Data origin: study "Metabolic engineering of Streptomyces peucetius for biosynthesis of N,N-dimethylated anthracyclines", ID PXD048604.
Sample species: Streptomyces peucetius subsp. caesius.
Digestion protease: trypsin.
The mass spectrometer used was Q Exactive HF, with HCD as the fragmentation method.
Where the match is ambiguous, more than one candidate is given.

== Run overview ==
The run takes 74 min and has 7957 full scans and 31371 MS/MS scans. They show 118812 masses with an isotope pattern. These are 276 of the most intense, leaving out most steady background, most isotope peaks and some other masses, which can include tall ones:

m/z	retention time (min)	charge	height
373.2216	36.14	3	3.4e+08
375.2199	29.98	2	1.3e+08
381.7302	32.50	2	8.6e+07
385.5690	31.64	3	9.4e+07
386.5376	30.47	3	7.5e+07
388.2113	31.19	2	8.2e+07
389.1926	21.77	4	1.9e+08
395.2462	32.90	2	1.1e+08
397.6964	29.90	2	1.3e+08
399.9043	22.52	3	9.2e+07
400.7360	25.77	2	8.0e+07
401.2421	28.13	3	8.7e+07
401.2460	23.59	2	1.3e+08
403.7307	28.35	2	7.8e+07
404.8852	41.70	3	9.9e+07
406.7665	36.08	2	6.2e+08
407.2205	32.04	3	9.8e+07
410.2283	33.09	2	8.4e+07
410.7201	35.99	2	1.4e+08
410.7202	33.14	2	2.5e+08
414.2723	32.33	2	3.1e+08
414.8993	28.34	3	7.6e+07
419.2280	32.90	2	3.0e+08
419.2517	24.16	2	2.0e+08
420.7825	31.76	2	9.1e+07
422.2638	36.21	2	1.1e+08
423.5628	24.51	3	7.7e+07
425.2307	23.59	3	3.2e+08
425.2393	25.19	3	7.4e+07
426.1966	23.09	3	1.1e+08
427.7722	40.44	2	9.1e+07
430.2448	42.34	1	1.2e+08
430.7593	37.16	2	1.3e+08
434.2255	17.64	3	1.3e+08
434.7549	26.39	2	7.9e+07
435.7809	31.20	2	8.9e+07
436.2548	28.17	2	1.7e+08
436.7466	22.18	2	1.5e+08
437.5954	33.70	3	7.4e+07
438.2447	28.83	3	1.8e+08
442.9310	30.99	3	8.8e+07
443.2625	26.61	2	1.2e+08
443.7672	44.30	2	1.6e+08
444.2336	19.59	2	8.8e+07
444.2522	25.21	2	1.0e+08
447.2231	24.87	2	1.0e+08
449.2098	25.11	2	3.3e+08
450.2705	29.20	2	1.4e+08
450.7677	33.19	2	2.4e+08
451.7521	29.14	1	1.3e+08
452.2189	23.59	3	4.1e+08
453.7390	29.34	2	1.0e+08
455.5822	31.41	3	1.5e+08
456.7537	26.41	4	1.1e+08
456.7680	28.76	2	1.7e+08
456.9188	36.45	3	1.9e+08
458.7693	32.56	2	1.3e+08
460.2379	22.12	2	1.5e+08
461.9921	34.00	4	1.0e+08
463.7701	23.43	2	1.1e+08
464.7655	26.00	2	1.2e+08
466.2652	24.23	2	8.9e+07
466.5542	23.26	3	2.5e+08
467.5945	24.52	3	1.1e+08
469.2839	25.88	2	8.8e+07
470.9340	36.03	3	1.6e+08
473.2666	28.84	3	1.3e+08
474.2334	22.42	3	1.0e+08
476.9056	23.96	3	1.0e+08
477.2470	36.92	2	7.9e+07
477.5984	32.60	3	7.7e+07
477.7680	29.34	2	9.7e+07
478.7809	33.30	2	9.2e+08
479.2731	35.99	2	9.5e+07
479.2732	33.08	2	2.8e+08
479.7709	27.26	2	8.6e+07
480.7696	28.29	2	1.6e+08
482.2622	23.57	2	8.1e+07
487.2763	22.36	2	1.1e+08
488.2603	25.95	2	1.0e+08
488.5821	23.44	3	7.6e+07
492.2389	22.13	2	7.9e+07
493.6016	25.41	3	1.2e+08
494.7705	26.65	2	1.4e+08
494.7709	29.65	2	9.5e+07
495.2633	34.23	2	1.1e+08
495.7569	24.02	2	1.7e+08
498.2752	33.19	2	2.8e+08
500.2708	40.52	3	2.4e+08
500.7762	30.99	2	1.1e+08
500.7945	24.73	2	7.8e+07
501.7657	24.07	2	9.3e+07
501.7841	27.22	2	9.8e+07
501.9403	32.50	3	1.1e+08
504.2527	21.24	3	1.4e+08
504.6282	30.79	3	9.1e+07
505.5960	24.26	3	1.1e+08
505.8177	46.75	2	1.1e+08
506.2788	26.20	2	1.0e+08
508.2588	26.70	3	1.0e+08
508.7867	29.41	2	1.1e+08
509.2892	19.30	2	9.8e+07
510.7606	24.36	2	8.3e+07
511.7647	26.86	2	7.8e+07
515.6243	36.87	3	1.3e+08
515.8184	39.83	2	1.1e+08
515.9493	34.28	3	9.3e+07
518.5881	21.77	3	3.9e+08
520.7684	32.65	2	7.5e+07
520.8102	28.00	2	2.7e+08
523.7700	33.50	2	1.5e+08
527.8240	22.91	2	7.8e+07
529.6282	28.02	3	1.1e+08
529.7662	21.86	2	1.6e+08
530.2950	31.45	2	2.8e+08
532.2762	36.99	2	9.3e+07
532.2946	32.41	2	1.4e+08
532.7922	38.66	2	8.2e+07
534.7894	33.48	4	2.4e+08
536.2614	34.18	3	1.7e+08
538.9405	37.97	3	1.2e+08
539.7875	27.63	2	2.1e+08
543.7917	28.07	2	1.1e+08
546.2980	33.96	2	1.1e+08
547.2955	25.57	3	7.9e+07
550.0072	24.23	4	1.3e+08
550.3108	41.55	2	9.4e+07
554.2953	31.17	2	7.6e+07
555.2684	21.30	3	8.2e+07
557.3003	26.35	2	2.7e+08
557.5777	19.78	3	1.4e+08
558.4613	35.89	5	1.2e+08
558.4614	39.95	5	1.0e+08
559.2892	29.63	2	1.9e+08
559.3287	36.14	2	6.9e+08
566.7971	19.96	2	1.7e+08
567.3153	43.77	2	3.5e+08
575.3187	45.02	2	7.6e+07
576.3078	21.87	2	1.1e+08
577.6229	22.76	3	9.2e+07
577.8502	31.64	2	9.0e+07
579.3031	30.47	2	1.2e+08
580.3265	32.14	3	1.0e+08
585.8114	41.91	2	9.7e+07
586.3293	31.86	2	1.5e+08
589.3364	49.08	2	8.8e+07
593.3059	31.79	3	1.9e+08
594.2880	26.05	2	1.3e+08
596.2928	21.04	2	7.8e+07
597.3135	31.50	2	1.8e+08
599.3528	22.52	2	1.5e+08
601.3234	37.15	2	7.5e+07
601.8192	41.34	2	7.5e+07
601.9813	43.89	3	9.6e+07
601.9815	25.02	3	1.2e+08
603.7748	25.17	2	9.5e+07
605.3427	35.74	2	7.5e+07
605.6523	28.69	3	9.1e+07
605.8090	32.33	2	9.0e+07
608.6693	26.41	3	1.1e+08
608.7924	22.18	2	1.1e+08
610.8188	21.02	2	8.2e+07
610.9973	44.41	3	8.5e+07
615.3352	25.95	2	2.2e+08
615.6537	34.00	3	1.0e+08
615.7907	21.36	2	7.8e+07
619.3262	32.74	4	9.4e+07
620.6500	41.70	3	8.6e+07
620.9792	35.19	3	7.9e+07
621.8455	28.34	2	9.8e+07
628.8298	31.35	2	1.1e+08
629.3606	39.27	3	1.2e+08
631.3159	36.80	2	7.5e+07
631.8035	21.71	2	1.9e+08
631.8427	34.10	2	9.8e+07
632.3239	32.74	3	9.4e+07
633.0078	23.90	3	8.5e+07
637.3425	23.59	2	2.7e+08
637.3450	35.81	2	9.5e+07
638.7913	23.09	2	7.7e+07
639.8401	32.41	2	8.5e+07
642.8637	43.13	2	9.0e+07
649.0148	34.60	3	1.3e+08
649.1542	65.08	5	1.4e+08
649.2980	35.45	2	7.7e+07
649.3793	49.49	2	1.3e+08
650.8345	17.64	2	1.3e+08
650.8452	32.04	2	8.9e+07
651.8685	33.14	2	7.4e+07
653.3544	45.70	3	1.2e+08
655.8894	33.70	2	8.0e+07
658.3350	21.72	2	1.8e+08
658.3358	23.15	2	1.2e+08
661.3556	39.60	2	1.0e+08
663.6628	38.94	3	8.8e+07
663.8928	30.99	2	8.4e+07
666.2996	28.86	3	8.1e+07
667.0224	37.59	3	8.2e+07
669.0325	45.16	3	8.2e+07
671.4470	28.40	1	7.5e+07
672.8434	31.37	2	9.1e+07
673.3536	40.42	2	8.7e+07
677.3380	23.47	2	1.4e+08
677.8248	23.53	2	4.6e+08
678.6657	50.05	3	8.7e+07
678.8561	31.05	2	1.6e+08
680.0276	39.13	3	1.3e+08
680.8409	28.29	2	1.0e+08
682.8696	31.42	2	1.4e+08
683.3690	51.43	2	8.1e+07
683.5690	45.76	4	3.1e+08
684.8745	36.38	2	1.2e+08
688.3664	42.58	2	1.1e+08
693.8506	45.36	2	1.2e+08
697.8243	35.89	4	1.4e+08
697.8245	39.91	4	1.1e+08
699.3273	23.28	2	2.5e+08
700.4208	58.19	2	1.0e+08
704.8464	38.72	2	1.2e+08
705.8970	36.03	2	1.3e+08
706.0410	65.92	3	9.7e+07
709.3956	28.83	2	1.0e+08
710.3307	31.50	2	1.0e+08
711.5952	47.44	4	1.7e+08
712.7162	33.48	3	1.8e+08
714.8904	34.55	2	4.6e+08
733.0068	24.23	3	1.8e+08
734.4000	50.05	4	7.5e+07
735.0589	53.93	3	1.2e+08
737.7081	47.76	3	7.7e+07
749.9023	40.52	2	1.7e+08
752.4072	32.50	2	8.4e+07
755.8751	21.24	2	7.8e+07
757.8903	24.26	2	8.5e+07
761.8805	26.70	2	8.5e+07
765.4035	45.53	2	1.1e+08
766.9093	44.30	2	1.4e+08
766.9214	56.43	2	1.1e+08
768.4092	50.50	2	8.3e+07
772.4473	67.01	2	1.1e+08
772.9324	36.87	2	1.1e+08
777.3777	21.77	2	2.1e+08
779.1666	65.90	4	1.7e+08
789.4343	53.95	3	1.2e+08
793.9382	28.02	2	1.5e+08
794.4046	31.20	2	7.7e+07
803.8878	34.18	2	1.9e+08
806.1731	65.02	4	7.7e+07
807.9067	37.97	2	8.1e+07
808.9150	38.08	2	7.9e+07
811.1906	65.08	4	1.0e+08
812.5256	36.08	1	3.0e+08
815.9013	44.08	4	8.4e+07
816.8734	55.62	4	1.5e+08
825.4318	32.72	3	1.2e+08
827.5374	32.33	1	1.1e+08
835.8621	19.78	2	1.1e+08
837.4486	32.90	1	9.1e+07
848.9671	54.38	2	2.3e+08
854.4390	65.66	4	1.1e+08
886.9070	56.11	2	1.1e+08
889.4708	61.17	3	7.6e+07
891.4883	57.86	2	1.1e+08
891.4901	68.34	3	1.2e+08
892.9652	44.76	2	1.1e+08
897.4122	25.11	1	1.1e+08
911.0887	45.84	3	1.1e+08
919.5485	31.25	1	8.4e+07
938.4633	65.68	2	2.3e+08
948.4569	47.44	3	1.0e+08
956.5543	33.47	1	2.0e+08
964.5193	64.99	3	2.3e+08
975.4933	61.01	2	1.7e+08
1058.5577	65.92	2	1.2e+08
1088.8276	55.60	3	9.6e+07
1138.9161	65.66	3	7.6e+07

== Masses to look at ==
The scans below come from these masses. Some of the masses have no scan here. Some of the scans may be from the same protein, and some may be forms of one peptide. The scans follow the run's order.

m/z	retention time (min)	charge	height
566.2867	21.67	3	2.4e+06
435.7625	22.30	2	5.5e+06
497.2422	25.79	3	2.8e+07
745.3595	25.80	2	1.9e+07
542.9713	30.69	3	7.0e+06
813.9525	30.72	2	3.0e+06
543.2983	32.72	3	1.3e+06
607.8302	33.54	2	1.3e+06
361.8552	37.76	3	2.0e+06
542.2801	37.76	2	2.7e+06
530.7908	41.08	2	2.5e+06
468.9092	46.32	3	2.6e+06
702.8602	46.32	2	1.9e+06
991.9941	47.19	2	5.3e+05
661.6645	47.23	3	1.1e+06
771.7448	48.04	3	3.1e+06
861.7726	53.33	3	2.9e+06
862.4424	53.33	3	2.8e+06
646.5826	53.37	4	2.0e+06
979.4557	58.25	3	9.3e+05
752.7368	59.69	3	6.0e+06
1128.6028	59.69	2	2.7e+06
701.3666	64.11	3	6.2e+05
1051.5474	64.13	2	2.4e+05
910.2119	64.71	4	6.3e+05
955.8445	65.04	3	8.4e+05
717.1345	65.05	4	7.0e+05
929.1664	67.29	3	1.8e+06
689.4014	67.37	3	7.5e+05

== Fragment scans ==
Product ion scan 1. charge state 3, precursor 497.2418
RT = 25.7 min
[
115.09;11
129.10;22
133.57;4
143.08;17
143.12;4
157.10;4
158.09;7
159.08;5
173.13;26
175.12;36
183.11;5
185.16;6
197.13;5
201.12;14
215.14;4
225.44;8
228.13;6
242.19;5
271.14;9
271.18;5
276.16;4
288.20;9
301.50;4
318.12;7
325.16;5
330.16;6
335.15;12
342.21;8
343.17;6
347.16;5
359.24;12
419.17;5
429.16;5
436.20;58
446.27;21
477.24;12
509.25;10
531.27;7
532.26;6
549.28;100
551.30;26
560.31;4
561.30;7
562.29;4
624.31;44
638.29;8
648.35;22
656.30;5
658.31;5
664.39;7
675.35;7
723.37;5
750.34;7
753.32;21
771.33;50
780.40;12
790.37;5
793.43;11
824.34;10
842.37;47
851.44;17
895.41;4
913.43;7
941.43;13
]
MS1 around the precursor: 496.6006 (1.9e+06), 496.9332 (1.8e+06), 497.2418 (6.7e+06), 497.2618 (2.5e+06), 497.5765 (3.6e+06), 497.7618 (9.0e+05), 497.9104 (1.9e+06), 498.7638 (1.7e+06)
First choice: EGRPSEDAVLTC[Carbamidomethyl]R
Assignment confidence: 0.99
Lower-ranked matches: none in contention
Fragment assignments:
y1+: 175.12
y2+: 335.15
y3+: 436.20
y4+: 549.28
y5+: 648.35
b3+: 343.17
b6+: 656.30
b7+: 771.33
b8+: 842.37
b9+: 941.43
b12++: 658.31
y1-NH3+: 158.09
y2-NH3+: 318.12
y3-NH3+: 419.17
y4-H2O+: 531.27
y4-NH3+: 532.26
b3-H2O+: 325.16
b5-H2O+: 509.25
b6-H2O+: 638.29
b7-H2O+: 753.32
b8-H2O+: 824.34
a2+: 159.08
a9+: 913.43
internal LT-H2O: 197.13
internal LT: 215.14
internal PSED: 429.16

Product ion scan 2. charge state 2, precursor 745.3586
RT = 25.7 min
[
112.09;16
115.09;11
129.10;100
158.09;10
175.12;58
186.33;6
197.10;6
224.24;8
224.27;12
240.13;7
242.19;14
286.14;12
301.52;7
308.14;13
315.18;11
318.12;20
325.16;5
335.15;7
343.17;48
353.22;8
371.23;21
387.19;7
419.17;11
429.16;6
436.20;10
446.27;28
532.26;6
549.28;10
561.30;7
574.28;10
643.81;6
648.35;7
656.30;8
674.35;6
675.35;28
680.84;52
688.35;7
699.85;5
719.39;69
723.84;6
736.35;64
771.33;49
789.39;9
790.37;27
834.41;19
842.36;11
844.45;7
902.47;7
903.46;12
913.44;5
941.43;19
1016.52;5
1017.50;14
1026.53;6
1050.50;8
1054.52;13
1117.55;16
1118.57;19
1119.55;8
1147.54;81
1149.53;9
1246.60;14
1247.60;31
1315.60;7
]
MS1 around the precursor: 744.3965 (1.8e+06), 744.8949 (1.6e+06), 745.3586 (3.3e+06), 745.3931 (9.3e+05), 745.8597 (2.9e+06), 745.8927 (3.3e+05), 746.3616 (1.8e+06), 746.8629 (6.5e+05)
The same neutral mass as scan 1, in a different charge state and at about the same time. Recurring here: that scan's b7+, b8+, b9+, y1+, y2+, y3+, y4+ and y5+.
First choice: EGRPSEDAVLTC[Carbamidomethyl]R
Assignment confidence: 0.99
Lower-ranked matches: none in contention
Fragment assignments:
y1+: 175.12
y2+: 335.15
y3+: 436.20
y4+: 549.28
y5+: 648.35
y6+: 719.39
y7+: 834.41
y9+: 1050.50
y10+: 1147.54
y10++: 574.28
y12++: 680.84
b3+: 343.17
b6+: 656.30
b7+: 771.33
b8+: 842.36
b9+: 941.43
b10+: 1054.52
b12+: 1315.60
y1-NH3+: 158.09
y2-NH3+: 318.12
y3-NH3+: 419.17
y4-NH3+: 532.26
y11-NH3++: 643.81
b3-H2O+: 325.16
a3+: 315.18
a9+: 913.44
a10+: 1026.53
parent-H2O++: 736.35
internal DAV: 286.14
internal PSED: 429.16
R-NH3 immonium: 112.09

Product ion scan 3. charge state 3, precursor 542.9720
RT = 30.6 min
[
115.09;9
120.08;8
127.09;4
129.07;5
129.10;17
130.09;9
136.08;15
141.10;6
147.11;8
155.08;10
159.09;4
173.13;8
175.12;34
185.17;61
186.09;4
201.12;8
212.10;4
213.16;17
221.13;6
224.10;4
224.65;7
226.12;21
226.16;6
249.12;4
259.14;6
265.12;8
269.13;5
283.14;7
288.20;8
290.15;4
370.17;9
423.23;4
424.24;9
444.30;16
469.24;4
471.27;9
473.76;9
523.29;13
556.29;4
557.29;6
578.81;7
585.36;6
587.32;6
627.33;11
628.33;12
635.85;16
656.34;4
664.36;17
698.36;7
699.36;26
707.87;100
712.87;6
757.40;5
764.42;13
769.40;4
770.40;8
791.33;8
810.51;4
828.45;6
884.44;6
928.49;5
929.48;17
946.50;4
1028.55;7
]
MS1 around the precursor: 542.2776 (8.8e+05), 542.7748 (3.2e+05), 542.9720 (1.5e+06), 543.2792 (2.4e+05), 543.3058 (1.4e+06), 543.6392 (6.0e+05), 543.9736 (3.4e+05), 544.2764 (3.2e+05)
First choice: VLSGPQVTATNDRLR
Assignment confidence: 0.99
Lower-ranked matches: none in contention
Fragment assignments:
y1+: 175.12
y2+: 288.20
y3+: 444.30
y7++: 423.23
y8+: 946.50
y8++: 473.76
y9++: 523.29
y10++: 587.32
y11++: 635.85
y12++: 664.36
y13++: 707.87
y14++: 764.42
b2+: 213.16
y5-NH3+: 656.34
y6-NH3+: 757.40
y8-H2O+: 928.49
y8-NH3+: 929.48
y9-NH3+: 1028.55
y10-NH3++: 578.81
y11-NH3++: 627.33
y13-NH3++: 699.36
a2+: 185.17
internal GP-CO: 127.09
internal GP: 155.08
internal LS-CO: 173.13
internal LS: 201.12
internal PQ: 226.12
internal GPQ: 283.14
internal SGPQ: 370.17

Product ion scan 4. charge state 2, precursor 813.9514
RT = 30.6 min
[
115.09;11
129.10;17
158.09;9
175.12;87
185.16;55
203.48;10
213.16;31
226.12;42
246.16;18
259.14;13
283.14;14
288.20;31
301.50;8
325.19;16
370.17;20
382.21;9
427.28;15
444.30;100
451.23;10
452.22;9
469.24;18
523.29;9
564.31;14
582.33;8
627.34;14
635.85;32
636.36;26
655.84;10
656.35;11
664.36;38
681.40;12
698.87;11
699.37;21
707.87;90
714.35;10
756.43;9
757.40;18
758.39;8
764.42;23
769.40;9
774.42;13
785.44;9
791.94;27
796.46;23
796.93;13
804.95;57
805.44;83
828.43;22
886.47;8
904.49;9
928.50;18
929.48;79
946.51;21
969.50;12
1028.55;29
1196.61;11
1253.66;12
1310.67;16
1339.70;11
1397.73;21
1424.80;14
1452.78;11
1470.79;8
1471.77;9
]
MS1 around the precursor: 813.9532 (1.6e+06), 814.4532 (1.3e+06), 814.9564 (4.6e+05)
Same neutral mass as scan 3, in a different charge state and at about the same time. The peaks in common include scan 3's y2+, y3+, y8+, y9++, y11++, y12++, y13++ and y14++.
First choice: VLSGPQVTATNDRLR
Assignment confidence: 0.99
Lower-ranked matches: none in contention
Fragment assignments:
y1+: 175.12
y2+: 288.20
y3+: 444.30
y6+: 774.42
y8+: 946.51
y9++: 523.29
y11++: 635.85
y12++: 664.36
y13++: 707.87
y14++: 764.42
b2+: 213.16
b6+: 582.33
b7+: 681.40
b13+: 1339.70
b14+: 1452.78
y1-NH3+: 158.09
y3-NH3+: 427.28
y5-NH3+: 656.35
y6-NH3+: 757.40
y7-NH3+: 828.43
y8-H2O+: 928.50
y8-NH3+: 929.48
y9-NH3+: 1028.55
y11-NH3+: 1253.66
y11-NH3++: 627.34
y12-NH3+: 1310.67
y12-NH3++: 655.84
y13-NH3+: 1397.73
y13-H2O++: 698.87
y13-NH3++: 699.37
b6-H2O+: 564.31
a2+: 185.16
parent-H2O++: 804.95
parent-NH3++: 805.44
internal PQ: 226.12
internal GPQ: 283.14
internal PQV: 325.19
internal SGPQ: 370.17
internal GPQV: 382.21

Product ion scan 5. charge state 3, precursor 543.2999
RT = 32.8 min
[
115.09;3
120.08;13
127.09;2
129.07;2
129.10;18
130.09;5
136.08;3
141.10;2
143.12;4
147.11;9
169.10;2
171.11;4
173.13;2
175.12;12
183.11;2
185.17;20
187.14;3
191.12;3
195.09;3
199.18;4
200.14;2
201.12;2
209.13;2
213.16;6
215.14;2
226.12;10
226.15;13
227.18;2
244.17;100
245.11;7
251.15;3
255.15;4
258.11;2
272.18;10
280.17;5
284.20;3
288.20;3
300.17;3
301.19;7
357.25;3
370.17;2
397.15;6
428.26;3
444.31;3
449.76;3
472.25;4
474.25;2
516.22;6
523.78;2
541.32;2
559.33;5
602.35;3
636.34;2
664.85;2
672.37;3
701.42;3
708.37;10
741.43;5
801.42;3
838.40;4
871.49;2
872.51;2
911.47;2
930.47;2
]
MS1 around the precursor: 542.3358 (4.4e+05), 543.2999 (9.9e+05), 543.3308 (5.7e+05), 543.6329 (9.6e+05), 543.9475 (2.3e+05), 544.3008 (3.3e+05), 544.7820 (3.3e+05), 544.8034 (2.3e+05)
Compared with scan 3, this peptide measures about 0.98 Da heavier. Shared peaks include scan 3's b2+, y1+, y2+ and y3+. Moved by the same mass, divided by the ion's charge: scan 3's y8++ to 474.25, y9++ to 523.78, y11++ to 636.34, y12++ to 664.85, y13++ to 708.37.
First choice: VLSGPQVTATN[Deamidated]DRLR
Assignment confidence: 0.98
Lower-ranked matches: none in contention
Fragment assignments:
y1+: 175.12
y2+: 288.20
y3+: 444.31
y4+: 559.33
y4++: 280.17
y8++: 474.25
y9++: 523.78
y11++: 636.34
y12++: 664.85
y13++: 708.37
b2+: 213.16
y4-H2O+: 541.32
y8-NH3+: 930.47
a2+: 185.17
internal SGPQ: 370.17

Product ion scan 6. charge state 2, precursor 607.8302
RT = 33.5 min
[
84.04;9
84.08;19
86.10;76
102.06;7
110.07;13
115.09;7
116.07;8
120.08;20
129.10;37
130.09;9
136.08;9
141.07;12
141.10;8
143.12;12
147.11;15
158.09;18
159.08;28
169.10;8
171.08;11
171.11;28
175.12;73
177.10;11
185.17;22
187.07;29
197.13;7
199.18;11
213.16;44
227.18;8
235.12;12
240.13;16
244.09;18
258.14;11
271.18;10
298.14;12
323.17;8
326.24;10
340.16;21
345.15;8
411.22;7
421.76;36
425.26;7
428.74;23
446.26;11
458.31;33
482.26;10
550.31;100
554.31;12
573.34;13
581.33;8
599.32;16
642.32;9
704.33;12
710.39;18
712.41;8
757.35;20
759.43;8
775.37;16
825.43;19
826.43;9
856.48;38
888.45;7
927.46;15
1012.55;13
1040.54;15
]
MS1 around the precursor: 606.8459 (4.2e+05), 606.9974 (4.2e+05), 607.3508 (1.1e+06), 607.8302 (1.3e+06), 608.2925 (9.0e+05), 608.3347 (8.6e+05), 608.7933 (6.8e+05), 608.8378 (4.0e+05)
First choice: not identified

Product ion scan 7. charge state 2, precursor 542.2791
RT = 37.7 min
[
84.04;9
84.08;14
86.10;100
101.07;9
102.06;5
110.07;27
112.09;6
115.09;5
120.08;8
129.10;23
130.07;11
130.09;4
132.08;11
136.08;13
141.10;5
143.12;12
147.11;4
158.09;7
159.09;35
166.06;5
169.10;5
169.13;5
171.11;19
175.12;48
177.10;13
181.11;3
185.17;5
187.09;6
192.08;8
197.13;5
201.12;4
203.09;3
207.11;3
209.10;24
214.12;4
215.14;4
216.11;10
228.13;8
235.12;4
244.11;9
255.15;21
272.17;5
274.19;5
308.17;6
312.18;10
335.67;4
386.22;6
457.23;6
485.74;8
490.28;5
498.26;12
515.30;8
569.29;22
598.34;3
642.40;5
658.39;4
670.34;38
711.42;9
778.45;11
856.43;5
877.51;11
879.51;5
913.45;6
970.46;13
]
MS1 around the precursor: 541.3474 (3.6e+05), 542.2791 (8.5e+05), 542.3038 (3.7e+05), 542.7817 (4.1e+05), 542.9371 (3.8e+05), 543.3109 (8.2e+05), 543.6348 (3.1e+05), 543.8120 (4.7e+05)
First choice: IGGWTAWHR
Assignment confidence: 0.99
Lower-ranked matches: none in contention
Source protein: Aminopeptidase N (OGH68_32705, A0ABY6IFI5)
Fragment assignments:
y1+: 175.12
y2+: 312.18
y3+: 498.26
y4+: 569.29
y5+: 670.34
y5++: 335.67
y6+: 856.43
y7+: 913.45
y8+: 970.46
y8++: 485.74
b2+: 171.11
b3+: 228.13
y1-NH3+: 158.09
a2+: 143.12
internal GW-CO: 216.11
internal GW: 244.11
L/I immonium: 86.10
H immonium: 110.07
R-NH3 immonium: 112.09
W immonium: 159.09

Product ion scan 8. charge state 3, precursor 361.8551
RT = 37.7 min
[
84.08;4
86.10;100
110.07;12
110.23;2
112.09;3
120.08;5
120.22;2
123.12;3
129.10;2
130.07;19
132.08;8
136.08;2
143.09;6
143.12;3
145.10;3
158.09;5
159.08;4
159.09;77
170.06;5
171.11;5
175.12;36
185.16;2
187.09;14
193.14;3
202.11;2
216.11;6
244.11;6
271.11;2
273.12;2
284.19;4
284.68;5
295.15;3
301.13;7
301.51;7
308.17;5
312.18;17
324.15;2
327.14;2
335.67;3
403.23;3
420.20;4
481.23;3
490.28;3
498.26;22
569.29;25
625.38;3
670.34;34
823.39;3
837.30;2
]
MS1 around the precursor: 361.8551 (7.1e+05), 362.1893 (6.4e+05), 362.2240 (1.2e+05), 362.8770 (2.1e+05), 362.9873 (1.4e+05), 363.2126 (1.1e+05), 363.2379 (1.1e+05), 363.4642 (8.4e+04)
Same neutral mass as scan 7, at another charge and at about the same time. Recurring here: scan 7's b2+, y1+, y2+, y3+, y4+, y5+ and y5++.
First choice: IGGWTAWHR
Assignment confidence: 0.99
Lower-ranked matches: none in contention
Source protein: Aminopeptidase N (OGH68_32705, A0ABY6IFI5)
Fragment assignments:
y1+: 175.12
y2+: 312.18
y3+: 498.26
y4+: 569.29
y5+: 670.34
y5++: 335.67
b2+: 171.11
y1-NH3+: 158.09
y2-NH3+: 295.15
y3-NH3+: 481.23
y6-NH3++: 420.20
a2+: 143.12
internal GW-CO: 216.11
internal GW: 244.11
internal GGW: 301.13
internal WH: 324.15
L/I immonium: 86.10
H immonium: 110.07
R-NH3 immonium: 112.09
W immonium: 159.09

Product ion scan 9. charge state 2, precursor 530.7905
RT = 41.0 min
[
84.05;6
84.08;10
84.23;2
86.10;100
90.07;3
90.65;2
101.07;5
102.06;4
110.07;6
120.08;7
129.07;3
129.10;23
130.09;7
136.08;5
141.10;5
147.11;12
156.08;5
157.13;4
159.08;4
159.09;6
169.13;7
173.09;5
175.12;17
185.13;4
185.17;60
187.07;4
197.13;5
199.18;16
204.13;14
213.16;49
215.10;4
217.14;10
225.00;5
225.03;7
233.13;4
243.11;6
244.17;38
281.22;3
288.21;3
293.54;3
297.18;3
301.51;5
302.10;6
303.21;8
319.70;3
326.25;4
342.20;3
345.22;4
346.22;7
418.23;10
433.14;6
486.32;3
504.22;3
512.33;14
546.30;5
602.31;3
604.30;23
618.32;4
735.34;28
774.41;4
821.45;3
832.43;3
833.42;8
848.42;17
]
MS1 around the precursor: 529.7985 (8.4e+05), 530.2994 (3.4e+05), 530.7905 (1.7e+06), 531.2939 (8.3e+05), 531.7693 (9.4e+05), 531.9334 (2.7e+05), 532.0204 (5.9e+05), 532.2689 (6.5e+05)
First choice: VLIMGEDVGK
Assignment confidence: 0.99
Lower-ranked matches: none in contention
Source protein: 3-methyl-2-oxobutanoate dehydrogenase (2-methylpropanoyl-transferring) (OGH68_18970, A0ABY6I8M9)
Fragment assignments:
y1+: 147.11
y2+: 204.13
y3+: 303.21
y4+: 418.23
y6+: 604.30
y7+: 735.34
y8+: 848.42
b2+: 213.16
b3+: 326.25
y1-H2O+: 129.10
y1-NH3+: 130.09
a2+: 185.17
internal GE-CO: 159.08
internal GE: 187.07
internal DV: 215.10
internal GED: 302.10
internal MGED: 433.14
E-H2O immonium: 84.05
K-NH3 immonium: 84.08
L/I immonium: 86.10
E immonium: 102.06

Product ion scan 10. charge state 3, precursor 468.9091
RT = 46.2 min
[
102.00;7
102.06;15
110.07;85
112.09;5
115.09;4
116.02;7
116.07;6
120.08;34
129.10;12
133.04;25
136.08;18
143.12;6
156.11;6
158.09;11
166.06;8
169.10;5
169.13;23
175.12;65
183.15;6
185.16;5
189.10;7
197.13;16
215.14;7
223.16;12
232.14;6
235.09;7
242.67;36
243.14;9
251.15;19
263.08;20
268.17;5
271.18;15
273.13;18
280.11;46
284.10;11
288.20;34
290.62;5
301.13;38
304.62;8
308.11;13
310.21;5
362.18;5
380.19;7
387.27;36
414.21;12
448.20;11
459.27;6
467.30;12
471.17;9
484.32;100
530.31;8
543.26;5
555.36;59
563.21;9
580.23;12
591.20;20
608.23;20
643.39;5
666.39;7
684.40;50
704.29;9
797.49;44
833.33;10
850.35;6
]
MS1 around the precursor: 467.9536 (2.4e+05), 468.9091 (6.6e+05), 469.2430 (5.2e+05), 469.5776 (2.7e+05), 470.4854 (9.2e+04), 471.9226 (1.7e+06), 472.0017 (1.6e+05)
First choice: C[Carbamidomethyl]FYHLEAPVLR
Assignment confidence: 0.99
Lower-ranked matches: none in contention
Source protein: 3-methyl-2-oxobutanoate dehydrogenase (2-methylpropanoyl-transferring) (OGH68_18970, A0ABY6I8M9)
Fragment assignments:
y1+: 175.12
y2+: 288.20
y3+: 387.27
y4+: 484.32
y4++: 242.67
y5+: 555.36
y6+: 684.40
y7+: 797.49
b2+: 308.11
b3+: 471.17
b4+: 608.23
b4++: 304.62
b6+: 850.35
y1-NH3+: 158.09
y2-NH3+: 271.18
y4-NH3+: 467.30
y6-H2O+: 666.39
y8-NH3++: 459.27
a1+: 133.04
a2+: 280.11
internal AP: 169.10
internal PV-CO: 169.13
internal PV: 197.13
internal LE-CO: 215.14
internal HL-CO: 223.16
internal LE: 243.14
internal HL: 251.15
internal APV: 268.17
internal YH-CO: 273.13
internal YH: 301.13
internal PVL: 310.21
internal HLE-H2O: 362.18
internal HLE: 380.19
internal YHL: 414.21
internal FYH: 448.20
E immonium: 102.06
H immonium: 110.07
R-NH3 immonium: 112.09
F immonium: 120.08
Y immonium: 136.08

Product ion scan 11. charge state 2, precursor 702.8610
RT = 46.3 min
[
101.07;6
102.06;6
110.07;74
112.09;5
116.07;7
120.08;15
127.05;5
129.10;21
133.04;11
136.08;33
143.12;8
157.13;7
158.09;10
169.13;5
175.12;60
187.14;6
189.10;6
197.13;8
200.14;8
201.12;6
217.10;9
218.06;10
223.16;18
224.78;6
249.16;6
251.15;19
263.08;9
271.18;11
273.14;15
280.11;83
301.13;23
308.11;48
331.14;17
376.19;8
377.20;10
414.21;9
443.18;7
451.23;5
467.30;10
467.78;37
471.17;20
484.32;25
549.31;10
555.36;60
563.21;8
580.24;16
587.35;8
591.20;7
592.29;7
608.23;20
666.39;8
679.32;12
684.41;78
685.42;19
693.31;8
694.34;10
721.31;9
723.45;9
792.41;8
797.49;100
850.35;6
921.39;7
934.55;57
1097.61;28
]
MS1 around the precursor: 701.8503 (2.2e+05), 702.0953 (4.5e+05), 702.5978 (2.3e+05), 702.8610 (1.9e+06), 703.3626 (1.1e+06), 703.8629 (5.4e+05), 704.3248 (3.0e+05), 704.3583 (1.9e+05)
The same neutral mass as scan 10, in a different charge state and at about the same time. Shared peaks include scan 10's b3+, b4+, b6+, y1+, y4+, y5+, y6+ and y7+.
First choice: C[Carbamidomethyl]FYHLEAPVLR
Assignment confidence: 0.99
Lower-ranked matches: none in contention
Source protein: 3-methyl-2-oxobutanoate dehydrogenase (2-methylpropanoyl-transferring) (OGH68_18970, A0ABY6I8M9)
Fragment assignments:
y1+: 175.12
y4+: 484.32
y5+: 555.36
y6+: 684.41
y7+: 797.49
y8+: 934.55
y8++: 467.78
y9+: 1097.61
y9++: 549.31
b2+: 308.11
b3+: 471.17
b4+: 608.23
b5+: 721.31
b6+: 850.35
b7+: 921.39
y1-NH3+: 158.09
y2-NH3+: 271.18
y4-NH3+: 467.30
y6-H2O+: 666.39
a1+: 133.04
a2+: 280.11
a3+: 443.18
a4+: 580.24
a5+: 693.31
parent-NH3++: 694.34
internal PV-CO: 169.13
internal PV: 197.13
internal HL-CO: 223.16
internal HL: 251.15
internal YH-CO: 273.14
internal YH: 301.13
internal YHL: 414.21
internal HLEA: 451.23
E immonium: 102.06
H immonium: 110.07
R-NH3 immonium: 112.09
F immonium: 120.08
Y immonium: 136.08

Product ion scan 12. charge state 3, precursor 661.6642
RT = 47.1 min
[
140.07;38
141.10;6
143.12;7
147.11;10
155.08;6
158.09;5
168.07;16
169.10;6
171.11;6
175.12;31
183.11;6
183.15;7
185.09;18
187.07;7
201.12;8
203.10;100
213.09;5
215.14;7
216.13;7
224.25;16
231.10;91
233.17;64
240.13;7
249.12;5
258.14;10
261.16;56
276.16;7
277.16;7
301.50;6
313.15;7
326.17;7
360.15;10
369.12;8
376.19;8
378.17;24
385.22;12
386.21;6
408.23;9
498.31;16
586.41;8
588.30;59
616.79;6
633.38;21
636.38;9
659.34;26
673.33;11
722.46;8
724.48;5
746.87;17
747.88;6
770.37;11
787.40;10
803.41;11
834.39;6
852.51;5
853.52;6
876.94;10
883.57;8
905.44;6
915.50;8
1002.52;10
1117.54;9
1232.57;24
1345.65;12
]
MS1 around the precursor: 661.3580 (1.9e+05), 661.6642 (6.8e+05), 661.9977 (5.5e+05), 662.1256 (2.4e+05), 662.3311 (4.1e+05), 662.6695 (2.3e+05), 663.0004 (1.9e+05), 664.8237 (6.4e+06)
First choice: TEFLFLDDSKQAPSQEK
Assignment confidence: 0.99
Lower-ranked matches: none in contention
Fragment assignments:
y1+: 147.11
y2+: 276.16
y5+: 588.30
y6+: 659.34
y7+: 787.40
y8+: 915.50
y9+: 1002.52
y10+: 1117.54
y11+: 1232.57
y11++: 616.79
y12+: 1345.65
y12++: 673.33
y14++: 803.41
y15++: 876.94
b2+: 231.10
b3+: 378.17
b13++: 746.87
y2-H2O+: 258.14
y3-H2O+: 386.21
y7-NH3+: 770.37
b2-H2O+: 213.09
b3-H2O+: 360.15
a2+: 203.10
internal AP-CO: 141.10
internal AP: 169.10
internal PS: 185.09
internal SK: 216.13
internal FL-CO: 233.17
internal FL: 261.16
internal PSQ: 313.15
internal FLD: 376.19
internal FLF: 408.23

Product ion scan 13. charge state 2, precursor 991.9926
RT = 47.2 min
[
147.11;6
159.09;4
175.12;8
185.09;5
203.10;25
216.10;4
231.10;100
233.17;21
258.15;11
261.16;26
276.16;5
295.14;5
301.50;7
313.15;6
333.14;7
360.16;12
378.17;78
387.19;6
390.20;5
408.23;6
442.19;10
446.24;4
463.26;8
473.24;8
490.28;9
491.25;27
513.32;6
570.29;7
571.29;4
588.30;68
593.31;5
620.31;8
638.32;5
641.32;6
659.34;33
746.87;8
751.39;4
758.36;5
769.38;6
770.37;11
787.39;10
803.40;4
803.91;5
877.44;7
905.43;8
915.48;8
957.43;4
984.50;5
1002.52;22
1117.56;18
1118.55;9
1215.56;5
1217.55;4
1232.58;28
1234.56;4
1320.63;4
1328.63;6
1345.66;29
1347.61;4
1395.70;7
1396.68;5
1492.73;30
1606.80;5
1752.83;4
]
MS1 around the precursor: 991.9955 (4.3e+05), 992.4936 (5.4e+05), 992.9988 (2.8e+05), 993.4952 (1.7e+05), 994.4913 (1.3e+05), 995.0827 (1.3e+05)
The same neutral mass as scan 12, in a different charge state and at about the same time. The peaks in common include scan 12's y6+, y7+, y8+, y9+, y10+, y11+, y12+ and y14++.
First choice: TEFLFLDDSKQAPSQEK
Assignment confidence: 0.99
Lower-ranked matches: none in contention
Fragment assignments:
y1+: 147.11
y2+: 276.16
y5+: 588.30
y6+: 659.34
y7+: 787.39
y8+: 915.48
y9+: 1002.52
y10+: 1117.56
y11+: 1232.58
y12+: 1345.66
y14++: 803.40
b2+: 231.10
b3+: 378.17
b4+: 491.25
b5+: 638.32
b6+: 751.39
b12+: 1395.70
b13+: 1492.73
b13++: 746.87
y2-H2O+: 258.15
y3-NH3+: 387.19
y5-H2O+: 570.29
y6-H2O+: 641.32
y7-H2O+: 769.38
y7-NH3+: 770.37
y9-H2O+: 984.50
y11-NH3+: 1215.56
y12-NH3+: 1328.63
b3-H2O+: 360.16
b4-H2O+: 473.24
b5-H2O+: 620.31
a2+: 203.10
a4+: 463.26
internal PS: 185.09
internal SQ: 216.10
internal FL-CO: 233.17
internal FL: 261.16
internal PSQ-H2O: 295.14
internal PSQ: 313.15
internal EFL: 390.20
internal FLF: 408.23
internal PSQE: 442.19

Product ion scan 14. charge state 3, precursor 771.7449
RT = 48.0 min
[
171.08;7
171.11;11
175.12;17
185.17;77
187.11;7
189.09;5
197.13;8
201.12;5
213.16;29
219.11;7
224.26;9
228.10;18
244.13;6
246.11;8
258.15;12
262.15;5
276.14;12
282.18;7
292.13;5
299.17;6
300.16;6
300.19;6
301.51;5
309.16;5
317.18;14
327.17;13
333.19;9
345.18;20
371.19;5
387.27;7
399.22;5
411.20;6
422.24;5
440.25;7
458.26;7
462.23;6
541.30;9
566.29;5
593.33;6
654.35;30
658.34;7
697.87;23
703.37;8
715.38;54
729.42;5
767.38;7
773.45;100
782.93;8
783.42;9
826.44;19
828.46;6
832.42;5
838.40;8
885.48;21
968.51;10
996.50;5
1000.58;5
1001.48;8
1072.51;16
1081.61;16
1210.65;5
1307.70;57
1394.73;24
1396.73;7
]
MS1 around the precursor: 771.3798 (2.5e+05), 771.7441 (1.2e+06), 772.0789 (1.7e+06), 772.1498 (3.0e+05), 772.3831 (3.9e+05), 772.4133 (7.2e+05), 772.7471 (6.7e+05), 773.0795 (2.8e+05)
First choice: IVSTGVSGLSPEIM[Carbamidomethyl]GLGPVEASR
Assignment confidence: 0.25
Lower-ranked matches: IVSTGVSGLSPE[Carbamidomethyl]IMGLGPVEASR (prob. 0.05)
The doubt is over which residue is modified.
Fragment assignments, assuming the first:
y1+: 175.12
y2+: 262.15
y3+: 333.19
y4+: 462.23
y6+: 658.34
y7+: 715.38
y8+: 828.46
y9+: 885.48
b2+: 213.16
b3+: 300.19
b5+: 458.26
y13-H2O+: 1394.73
y13-H2O++: 697.87
y16-H2O++: 826.44
b3-H2O+: 282.18
b5-H2O+: 440.25
a2+: 185.17
internal STG-H2O: 228.10
internal GVS: 244.13
internal STG: 246.11
internal TGV: 258.15
internal VEA: 300.16
internal VSTG: 345.18

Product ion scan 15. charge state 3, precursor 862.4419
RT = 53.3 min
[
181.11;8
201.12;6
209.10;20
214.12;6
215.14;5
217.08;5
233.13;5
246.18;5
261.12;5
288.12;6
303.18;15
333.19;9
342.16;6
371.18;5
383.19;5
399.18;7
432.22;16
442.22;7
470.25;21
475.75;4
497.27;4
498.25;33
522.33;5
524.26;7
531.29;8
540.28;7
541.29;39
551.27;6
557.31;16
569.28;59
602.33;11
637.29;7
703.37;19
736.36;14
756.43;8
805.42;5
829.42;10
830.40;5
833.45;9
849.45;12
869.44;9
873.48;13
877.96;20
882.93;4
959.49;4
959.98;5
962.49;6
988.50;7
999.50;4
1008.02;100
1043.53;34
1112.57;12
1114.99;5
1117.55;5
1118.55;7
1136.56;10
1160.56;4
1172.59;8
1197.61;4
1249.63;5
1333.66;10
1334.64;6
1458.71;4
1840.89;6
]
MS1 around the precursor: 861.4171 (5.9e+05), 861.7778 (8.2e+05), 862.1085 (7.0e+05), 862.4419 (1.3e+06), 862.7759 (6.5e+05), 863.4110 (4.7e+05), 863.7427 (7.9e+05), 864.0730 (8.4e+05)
First choice: VGGFHAPYPPARLEEEYLPGLDR selected as M+2
Assignment confidence: 0.90
Lower-ranked matches: none in contention
Source protein: 3-methyl-2-oxobutanoate dehydrogenase (2-methylpropanoyl-transferring) (OGH68_18970, A0ABY6I8M9)
Fragment assignments:
y5+: 557.31
y7+: 833.45
y8+: 962.49
y11+: 1333.66
y15++: 877.96
y16++: 959.49
y17++: 1008.02
y18++: 1043.53
b3+: 214.12
b5+: 498.25
b6+: 569.28
y5-NH3+: 540.28
y15-NH3++: 869.44
y17-NH3++: 999.50
b6-H2O+: 551.27
a5+: 470.25
a6+: 541.29
internal HA-CO: 181.11
internal HA: 209.10
internal PY-CO: 233.13
internal PY: 261.12
internal GFH: 342.16
internal PGLD: 383.19
internal GGFH: 399.18

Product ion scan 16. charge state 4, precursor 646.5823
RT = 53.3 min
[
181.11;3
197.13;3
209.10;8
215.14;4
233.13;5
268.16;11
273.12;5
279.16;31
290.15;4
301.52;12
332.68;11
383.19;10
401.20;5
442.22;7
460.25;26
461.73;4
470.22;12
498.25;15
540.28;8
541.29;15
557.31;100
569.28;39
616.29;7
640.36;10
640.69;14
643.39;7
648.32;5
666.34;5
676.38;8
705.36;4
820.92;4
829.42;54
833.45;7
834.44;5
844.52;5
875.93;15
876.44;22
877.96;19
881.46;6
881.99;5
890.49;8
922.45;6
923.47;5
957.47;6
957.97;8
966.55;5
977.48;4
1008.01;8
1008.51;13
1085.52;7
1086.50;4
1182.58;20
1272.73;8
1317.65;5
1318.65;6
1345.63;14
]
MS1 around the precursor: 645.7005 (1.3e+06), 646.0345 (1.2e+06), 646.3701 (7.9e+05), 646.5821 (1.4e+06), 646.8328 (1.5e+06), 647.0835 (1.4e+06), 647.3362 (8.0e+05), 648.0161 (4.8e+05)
First choice: VGGFHAPYPPARLEEEYLPGLDR
Assignment confidence: 0.90
Lower-ranked matches: none in contention
Source protein: 3-methyl-2-oxobutanoate dehydrogenase (2-methylpropanoyl-transferring) (OGH68_18970, A0ABY6I8M9)
Fragment assignments:
y2+: 290.15
y4+: 460.25
y5+: 557.31
y5++: 279.16
y7+: 833.45
y14++: 829.42
y15++: 877.96
y17++: 1008.01
b5+: 498.25
b6+: 569.28
b7+: 666.34
b16++: 875.93
b17++: 957.47
y2-NH3+: 273.12
y5-NH3+: 540.28
y14-NH3++: 820.92
b7-H2O+: 648.32
a6+: 541.29
internal HA-CO: 181.11
internal HA: 209.10
internal PGLD: 383.19
b16++ isotope: 876.44
b17++ isotope: 957.97
y17++ isotope: 1008.51

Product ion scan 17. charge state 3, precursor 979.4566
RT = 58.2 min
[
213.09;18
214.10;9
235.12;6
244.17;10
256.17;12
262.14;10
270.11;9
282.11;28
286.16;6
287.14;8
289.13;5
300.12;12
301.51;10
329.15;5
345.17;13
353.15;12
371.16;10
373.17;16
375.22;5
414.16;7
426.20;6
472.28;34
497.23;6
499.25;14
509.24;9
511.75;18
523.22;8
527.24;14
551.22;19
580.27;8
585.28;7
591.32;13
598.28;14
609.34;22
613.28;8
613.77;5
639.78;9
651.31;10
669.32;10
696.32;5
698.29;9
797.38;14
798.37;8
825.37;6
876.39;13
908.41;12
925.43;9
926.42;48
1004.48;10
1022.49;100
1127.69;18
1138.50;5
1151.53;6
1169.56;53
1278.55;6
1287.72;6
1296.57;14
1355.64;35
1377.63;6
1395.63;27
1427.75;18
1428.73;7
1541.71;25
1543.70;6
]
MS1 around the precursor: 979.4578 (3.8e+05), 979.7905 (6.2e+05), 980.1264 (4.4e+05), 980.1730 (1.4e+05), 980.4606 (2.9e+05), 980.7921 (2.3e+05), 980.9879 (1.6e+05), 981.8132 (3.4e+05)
First choice: TPDGGVAAQEPDSAVWWFPSNDHPLDK
Assignment confidence: 0.98
Lower-ranked matches: none in contention
Source protein: Aminopeptidase N (OGH68_32705, A0ABY6IFI5)
Fragment assignments:
y2+: 262.14
y3+: 375.22
y4+: 472.28
y5+: 609.34
y8+: 925.43
y9+: 1022.49
y9++: 511.75
y10+: 1169.56
y10++: 585.28
y11+: 1355.64
y12+: 1541.71
b4+: 371.16
b6+: 527.24
b7+: 598.28
b8+: 669.32
b9+: 797.38
b10+: 926.42
b12+: 1138.50
b14+: 1296.57
b15+: 1395.63
y5-H2O+: 591.32
y9-H2O+: 1004.48
b4-H2O+: 353.15
b6-H2O+: 509.24
b7-H2O+: 580.27
b8-H2O+: 651.31
b10-H2O+: 908.41
b14-H2O+: 1278.55
b15-H2O+: 1377.63
a6+: 499.25
internal PD: 213.09
internal HP: 235.12
internal PDG: 270.11
internal PDS-H2O: 282.11
internal VW: 286.16
internal PDS: 300.12
internal AQE: 329.15
internal WW-CO: 345.17
internal WW: 373.17
internal PSND: 414.16
internal AQEP: 426.20
internal PSNDH: 551.22

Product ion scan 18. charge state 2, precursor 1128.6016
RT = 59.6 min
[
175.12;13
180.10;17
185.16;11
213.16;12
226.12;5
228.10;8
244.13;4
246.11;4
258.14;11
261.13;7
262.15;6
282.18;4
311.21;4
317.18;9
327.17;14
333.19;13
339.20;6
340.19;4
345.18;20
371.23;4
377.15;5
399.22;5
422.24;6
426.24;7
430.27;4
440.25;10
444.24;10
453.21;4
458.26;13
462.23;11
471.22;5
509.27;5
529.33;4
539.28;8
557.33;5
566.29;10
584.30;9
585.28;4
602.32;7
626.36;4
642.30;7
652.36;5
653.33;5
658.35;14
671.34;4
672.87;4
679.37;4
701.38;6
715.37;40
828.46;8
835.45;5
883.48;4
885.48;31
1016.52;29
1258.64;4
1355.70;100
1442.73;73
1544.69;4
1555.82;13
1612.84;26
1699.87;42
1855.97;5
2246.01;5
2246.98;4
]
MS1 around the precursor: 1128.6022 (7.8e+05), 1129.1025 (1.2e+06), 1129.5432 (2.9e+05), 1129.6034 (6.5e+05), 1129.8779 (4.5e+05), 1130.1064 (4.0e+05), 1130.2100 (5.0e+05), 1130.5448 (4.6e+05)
First choice: IVSTGVSGLSPEIMGLGPVEASR
Assignment confidence: 0.99
Lower-ranked matches: none in contention
Fragment assignments:
y1+: 175.12
y2+: 262.15
y3+: 333.19
y4+: 462.23
y6+: 658.35
y7+: 715.37
y8+: 828.46
y9+: 885.48
y10+: 1016.52
y12+: 1258.64
y13+: 1355.70
y14+: 1442.73
y15+: 1555.82
y16+: 1612.84
y17+: 1699.87
y19+: 1855.97
b2+: 213.16
b5+: 458.26
b6+: 557.33
b3-H2O+: 282.18
b5-H2O+: 440.25
b10-H2O+: 883.48
a2+: 185.16
a5+: 430.27
a6+: 529.33
internal GVS-H2O: 226.12
internal STG-H2O: 228.10
internal GVS: 244.13
internal STG: 246.11
internal TGV: 258.14
internal PEI: 340.19
internal VSTG: 345.18

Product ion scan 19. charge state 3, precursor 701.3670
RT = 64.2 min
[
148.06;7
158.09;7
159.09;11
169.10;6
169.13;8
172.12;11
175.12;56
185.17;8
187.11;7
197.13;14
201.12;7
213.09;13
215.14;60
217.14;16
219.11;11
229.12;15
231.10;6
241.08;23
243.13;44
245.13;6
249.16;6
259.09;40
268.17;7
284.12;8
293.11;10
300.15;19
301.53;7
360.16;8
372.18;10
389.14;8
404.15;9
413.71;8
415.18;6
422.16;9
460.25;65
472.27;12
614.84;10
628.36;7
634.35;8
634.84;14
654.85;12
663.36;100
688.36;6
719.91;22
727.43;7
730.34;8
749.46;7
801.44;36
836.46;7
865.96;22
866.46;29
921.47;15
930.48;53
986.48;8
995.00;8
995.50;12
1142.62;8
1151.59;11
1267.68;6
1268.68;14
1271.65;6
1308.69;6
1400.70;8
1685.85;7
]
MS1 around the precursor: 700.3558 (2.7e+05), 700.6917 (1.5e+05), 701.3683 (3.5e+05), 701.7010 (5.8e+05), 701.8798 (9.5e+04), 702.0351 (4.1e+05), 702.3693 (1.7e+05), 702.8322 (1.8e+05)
First choice: LEEEYLPGLDRVLDAVDR
Assignment confidence: 0.99
Lower-ranked matches: none in contention
Source protein: 3-methyl-2-oxobutanoate dehydrogenase (2-methylpropanoyl-transferring) (OGH68_18970, A0ABY6I8M9)
Fragment assignments:
y1+: 175.12
y4+: 460.25
y6+: 688.36
y8++: 472.27
y11++: 614.84
y12++: 663.36
y13++: 719.91
y14++: 801.44
y15++: 865.96
y16++: 930.48
y17++: 995.00
b2+: 243.13
b3+: 372.18
y1-NH3+: 158.09
y12-NH3+: 1308.69
y12-NH3++: 654.85
y16-H2O++: 921.47
y17-NH3++: 986.48
a2+: 215.14
internal LD-CO: 201.12
internal LD: 229.12
internal EE-CO: 231.10
internal EE-H2O: 241.08
internal EE: 259.09
internal LPG: 268.17
internal EY: 293.11
internal LDA: 300.15
internal EEY-H2O: 404.15
internal EEY: 422.16
y15++ isotope: 866.46
y17++ isotope: 995.50

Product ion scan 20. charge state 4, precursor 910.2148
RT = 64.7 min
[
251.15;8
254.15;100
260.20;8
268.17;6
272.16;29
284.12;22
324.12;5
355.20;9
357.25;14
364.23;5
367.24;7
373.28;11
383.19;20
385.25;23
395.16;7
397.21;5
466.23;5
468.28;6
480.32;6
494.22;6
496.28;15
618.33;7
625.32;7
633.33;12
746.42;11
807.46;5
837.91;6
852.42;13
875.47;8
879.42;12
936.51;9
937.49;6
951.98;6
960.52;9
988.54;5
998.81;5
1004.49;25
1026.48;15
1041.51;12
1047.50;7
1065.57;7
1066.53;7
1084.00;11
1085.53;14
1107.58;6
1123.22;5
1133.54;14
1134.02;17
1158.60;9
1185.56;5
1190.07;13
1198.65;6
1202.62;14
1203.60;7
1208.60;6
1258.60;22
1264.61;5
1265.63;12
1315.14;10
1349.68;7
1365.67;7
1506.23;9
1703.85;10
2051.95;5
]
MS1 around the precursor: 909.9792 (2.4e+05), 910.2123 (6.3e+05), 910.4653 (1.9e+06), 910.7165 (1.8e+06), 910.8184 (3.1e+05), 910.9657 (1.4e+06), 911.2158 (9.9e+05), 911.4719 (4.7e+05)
First choice: ATVILEPDAVLHLVDSC[Carbamidomethyl]TPQEFHEERYDLLK
Assignment confidence: 0.99
Lower-ranked matches: none in contention
Fragment assignments:
y2+: 260.20
y3+: 373.28
y6+: 807.46
y7+: 936.51
y8+: 1065.57
y9+: 1202.62
y10+: 1349.68
y13+: 1703.85
y13++: 852.42
y16+: 2051.95
y16++: 1026.48
y17++: 1084.00
y18++: 1133.54
y19++: 1190.07
y20++: 1258.60
y21++: 1315.14
y25++: 1506.23
y25+++: 1004.49
y26+++: 1047.50
b3+: 272.16
b4+: 385.25
b3-H2O+: 254.15
b4-H2O+: 367.24
b5-H2O+: 480.32
a4+: 357.25
internal LH: 251.15
internal PDA: 284.12
internal LHL: 364.23
internal PDAV: 383.19
internal PDAVL: 496.28
internal PDAVLH: 633.33

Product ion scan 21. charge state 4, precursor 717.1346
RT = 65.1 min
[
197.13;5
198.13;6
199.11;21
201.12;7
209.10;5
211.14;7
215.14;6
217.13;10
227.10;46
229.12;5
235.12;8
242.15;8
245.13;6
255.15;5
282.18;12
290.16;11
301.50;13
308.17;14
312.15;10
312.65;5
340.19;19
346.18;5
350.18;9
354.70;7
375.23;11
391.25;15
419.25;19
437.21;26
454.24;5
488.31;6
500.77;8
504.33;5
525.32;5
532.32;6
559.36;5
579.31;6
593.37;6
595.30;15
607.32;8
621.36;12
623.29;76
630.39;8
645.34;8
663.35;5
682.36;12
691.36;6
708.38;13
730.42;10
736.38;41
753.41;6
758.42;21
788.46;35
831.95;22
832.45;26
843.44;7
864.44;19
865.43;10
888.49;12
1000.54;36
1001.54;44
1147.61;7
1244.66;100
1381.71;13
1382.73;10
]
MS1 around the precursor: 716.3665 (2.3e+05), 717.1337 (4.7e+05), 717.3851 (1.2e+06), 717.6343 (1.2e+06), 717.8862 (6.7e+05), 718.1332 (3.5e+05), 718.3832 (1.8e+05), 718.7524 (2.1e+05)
First choice: HGLEWLQPELPLAHPFPDGTAALLSR
Assignment confidence: 0.99
Lower-ranked matches: none in contention
Fragment assignments:
y3+: 375.23
y4+: 488.31
y5+: 559.36
y6+: 630.39
y8+: 788.46
y10+: 1000.54
y10++: 500.77
y11+: 1147.61
y12+: 1244.66
y13+: 1381.71
y13++: 691.36
y16++: 831.95
y17++: 888.49
y19++: 1001.54
b3+: 308.17
b4+: 437.21
b5+: 623.29
b5++: 312.15
b6+: 736.38
b7+: 864.44
y2-NH3+: 245.13
y13-H2O++: 682.36
b3-H2O+: 290.16
a5+: 595.30
internal PE-CO: 199.11
internal LS: 201.12
internal AH: 209.10
internal LP: 211.14
internal PE: 227.10
internal HP: 235.12
internal LQ: 242.15
internal PLA: 282.18
internal PEL: 340.19
internal PELPLA: 621.36
y16++ isotope: 832.45

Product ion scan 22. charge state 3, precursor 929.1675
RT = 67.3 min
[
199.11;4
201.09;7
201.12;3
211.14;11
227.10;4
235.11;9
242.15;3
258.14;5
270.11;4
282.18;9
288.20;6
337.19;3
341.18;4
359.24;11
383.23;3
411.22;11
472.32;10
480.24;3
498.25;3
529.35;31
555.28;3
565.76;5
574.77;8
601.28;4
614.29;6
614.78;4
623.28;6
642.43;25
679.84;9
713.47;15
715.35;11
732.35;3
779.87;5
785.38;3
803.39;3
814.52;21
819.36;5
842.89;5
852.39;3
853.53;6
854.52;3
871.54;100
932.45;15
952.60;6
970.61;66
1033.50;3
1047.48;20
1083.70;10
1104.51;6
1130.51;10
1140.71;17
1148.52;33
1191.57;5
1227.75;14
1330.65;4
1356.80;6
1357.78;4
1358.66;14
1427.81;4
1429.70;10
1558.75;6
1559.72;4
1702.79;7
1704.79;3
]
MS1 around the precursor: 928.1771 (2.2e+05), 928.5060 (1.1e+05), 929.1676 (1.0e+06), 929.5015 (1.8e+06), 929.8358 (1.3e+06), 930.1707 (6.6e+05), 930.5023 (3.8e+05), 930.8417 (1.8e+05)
First choice: DFGEDRVIDTPLAESGIVGTAIGLALR
Assignment confidence: 0.99
Lower-ranked matches: none in contention
Source protein: 3-methyl-2-oxobutanoate dehydrogenase (2-methylpropanoyl-transferring) (OGH68_18970, A0ABY6I8M9)
Fragment assignments:
y2+: 288.20
y3+: 359.24
y4+: 472.32
y5+: 529.35
y6+: 642.43
y7+: 713.47
y8+: 814.52
y9+: 871.54
y10+: 970.61
y11+: 1083.70
y12+: 1140.71
y13+: 1227.75
y14+: 1356.80
y15+: 1427.81
b7+: 819.36
b8+: 932.45
b9+: 1047.48
b10+: 1148.52
b10++: 574.77
b11++: 623.28
b12+: 1358.66
b12++: 679.84
b13+: 1429.70
b13++: 715.35
b14+: 1558.75
b14++: 779.87
b16+: 1702.79
y9-H2O+: 853.53
y9-NH3+: 854.52
y10-H2O+: 952.60
b10-H2O+: 1130.51
b10-H2O++: 565.76
b11-H2O++: 614.29
b11-NH3++: 614.78
b16-H2O++: 842.89
a2+: 235.11
internal TP: 199.11
internal AE: 201.09
internal PL: 211.14
internal AIG: 242.15
internal SGI: 258.14
internal PLA: 282.18
internal TPLA: 383.23
internal PLAE: 411.22
internal PLAES: 498.25
internal PLAESG: 555.28

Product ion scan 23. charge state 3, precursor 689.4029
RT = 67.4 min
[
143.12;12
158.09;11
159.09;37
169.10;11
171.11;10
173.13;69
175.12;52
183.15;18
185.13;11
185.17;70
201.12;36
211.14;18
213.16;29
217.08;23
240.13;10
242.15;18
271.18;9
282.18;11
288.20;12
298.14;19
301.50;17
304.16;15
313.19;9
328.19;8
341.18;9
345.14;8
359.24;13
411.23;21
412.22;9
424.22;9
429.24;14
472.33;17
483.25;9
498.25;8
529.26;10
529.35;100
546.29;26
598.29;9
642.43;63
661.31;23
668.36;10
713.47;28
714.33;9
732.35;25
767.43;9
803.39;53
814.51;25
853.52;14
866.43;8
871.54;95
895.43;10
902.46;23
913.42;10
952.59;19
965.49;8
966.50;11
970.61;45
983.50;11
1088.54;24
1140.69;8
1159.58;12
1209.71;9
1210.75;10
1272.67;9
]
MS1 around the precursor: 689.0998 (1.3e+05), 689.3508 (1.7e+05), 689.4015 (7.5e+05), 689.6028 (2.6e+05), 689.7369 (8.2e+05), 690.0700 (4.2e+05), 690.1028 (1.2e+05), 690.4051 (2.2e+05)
Relative to scan 22, this peptide measures about 719.29 Da lighter. Recurring here: scan 22's y4+, y5+, y6+, y7+, y8+, y9+, y10+ and y12+. Moved by the same mass: scan 22's b8+ to 213.16 (b2+ here), b9+ to 328.19 (b3+ here), b10+ to 429.24 (b4+ here), b16+ to 983.50 (b10+ here).
First choice: VIDTPLAESGIVGTAIGLALR
Assignment confidence: 0.99
Lower-ranked matches: none in contention
Source protein: 3-methyl-2-oxobutanoate dehydrogenase (2-methylpropanoyl-transferring) (OGH68_18970, A0ABY6I8M9)
Fragment assignments:
y1+: 175.12
y2+: 288.20
y3+: 359.24
y4+: 472.33
y5+: 529.35
y6+: 642.43
y7+: 713.47
y8+: 814.51
y9+: 871.54
y10+: 970.61
y12+: 1140.69
b2+: 213.16
b3+: 328.19
b4+: 429.24
b10+: 983.50
y1-NH3+: 158.09
y2-NH3+: 271.18
y9-H2O+: 853.52
y10-H2O+: 952.59
y13-H2O+: 1209.71
b4-H2O+: 411.23
b10-H2O+: 965.49
a2+: 185.17
internal GI-CO: 143.12
internal GI: 171.11
internal PL-CO: 183.15
internal LA: 185.13
internal PL: 211.14
internal DT: 217.08
internal AIG: 242.15
internal PLA: 282.18
internal AESG: 345.14
internal PLAES: 498.25

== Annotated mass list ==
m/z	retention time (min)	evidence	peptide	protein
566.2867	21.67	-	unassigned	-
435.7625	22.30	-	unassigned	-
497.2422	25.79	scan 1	EGRPSEDAVLTC[Carbamidomethyl]R	-
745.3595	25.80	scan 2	EGRPSEDAVLTC[Carbamidomethyl]R	-
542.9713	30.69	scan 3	VLSGPQVTATNDRLR	-
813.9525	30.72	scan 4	VLSGPQVTATNDRLR	-
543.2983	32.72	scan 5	VLSGPQVTATN[Deamidated]DRLR	-
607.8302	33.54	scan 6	unassigned	-
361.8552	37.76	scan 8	IGGWTAWHR	Aminopeptidase N (A0ABY6IFI5)
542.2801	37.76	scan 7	IGGWTAWHR	Aminopeptidase N (A0ABY6IFI5)
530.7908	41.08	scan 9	VLIMGEDVGK	3-methyl-2-oxobutanoate dehydrogenase (2-methylpropanoyl-transferring) (A0ABY6I8M9)
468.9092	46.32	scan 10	C[Carbamidomethyl]FYHLEAPVLR	3-methyl-2-oxobutanoate dehydrogenase (2-methylpropanoyl-transferring) (A0ABY6I8M9)
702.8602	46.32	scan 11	C[Carbamidomethyl]FYHLEAPVLR	3-methyl-2-oxobutanoate dehydrogenase (2-methylpropanoyl-transferring) (A0ABY6I8M9)
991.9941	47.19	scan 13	TEFLFLDDSKQAPSQEK	-
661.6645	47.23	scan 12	TEFLFLDDSKQAPSQEK	-
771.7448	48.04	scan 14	IVSTGVSGLSPEIM[Carbamidomethyl]GLGPVEASR (only a guess)	-
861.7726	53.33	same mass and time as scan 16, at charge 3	VGGFHAPYPPARLEEEYLPGLDR	3-methyl-2-oxobutanoate dehydrogenase (2-methylpropanoyl-transferring) (A0ABY6I8M9)
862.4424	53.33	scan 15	VGGFHAPYPPARLEEEYLPGLDR selected as M+2	3-methyl-2-oxobutanoate dehydrogenase (2-methylpropanoyl-transferring) (A0ABY6I8M9)
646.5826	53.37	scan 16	VGGFHAPYPPARLEEEYLPGLDR	3-methyl-2-oxobutanoate dehydrogenase (2-methylpropanoyl-transferring) (A0ABY6I8M9)
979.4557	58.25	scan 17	TPDGGVAAQEPDSAVWWFPSNDHPLDK	Aminopeptidase N (A0ABY6IFI5)
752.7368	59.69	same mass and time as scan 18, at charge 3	IVSTGVSGLSPEIMGLGPVEASR	-
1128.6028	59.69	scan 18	IVSTGVSGLSPEIMGLGPVEASR	-
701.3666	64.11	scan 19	LEEEYLPGLDRVLDAVDR	3-methyl-2-oxobutanoate dehydrogenase (2-methylpropanoyl-transferring) (A0ABY6I8M9)
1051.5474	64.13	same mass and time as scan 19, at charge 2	LEEEYLPGLDRVLDAVDR	3-methyl-2-oxobutanoate dehydrogenase (2-methylpropanoyl-transferring) (A0ABY6I8M9)
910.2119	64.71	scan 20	ATVILEPDAVLHLVDSC[Carbamidomethyl]TPQEFHEERYDLLK	-
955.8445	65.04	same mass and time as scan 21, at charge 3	HGLEWLQPELPLAHPFPDGTAALLSR	-
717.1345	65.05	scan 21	HGLEWLQPELPLAHPFPDGTAALLSR	-
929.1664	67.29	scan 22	DFGEDRVIDTPLAESGIVGTAIGLALR	3-methyl-2-oxobutanoate dehydrogenase (2-methylpropanoyl-transferring) (A0ABY6I8M9)
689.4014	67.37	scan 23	VIDTPLAESGIVGTAIGLALR	3-methyl-2-oxobutanoate dehydrogenase (2-methylpropanoyl-transferring) (A0ABY6I8M9)

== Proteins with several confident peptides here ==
- Scans 7, 8 and 17: 2 peptides of Aminopeptidase N (OGH68_32705, A0ABY6IFI5). These scans cover residues 138-173 of its 506 residues.
- Scans 9, 10, 11, 15, 16, 19, 22 and 23: 6 peptides of 3-methyl-2-oxobutanoate dehydrogenase (2-methylpropanoyl-transferring) (OGH68_18970, A0ABY6I8M9). These scans cover residues 26-35, 49-75 and 282-322 of its 326 residues.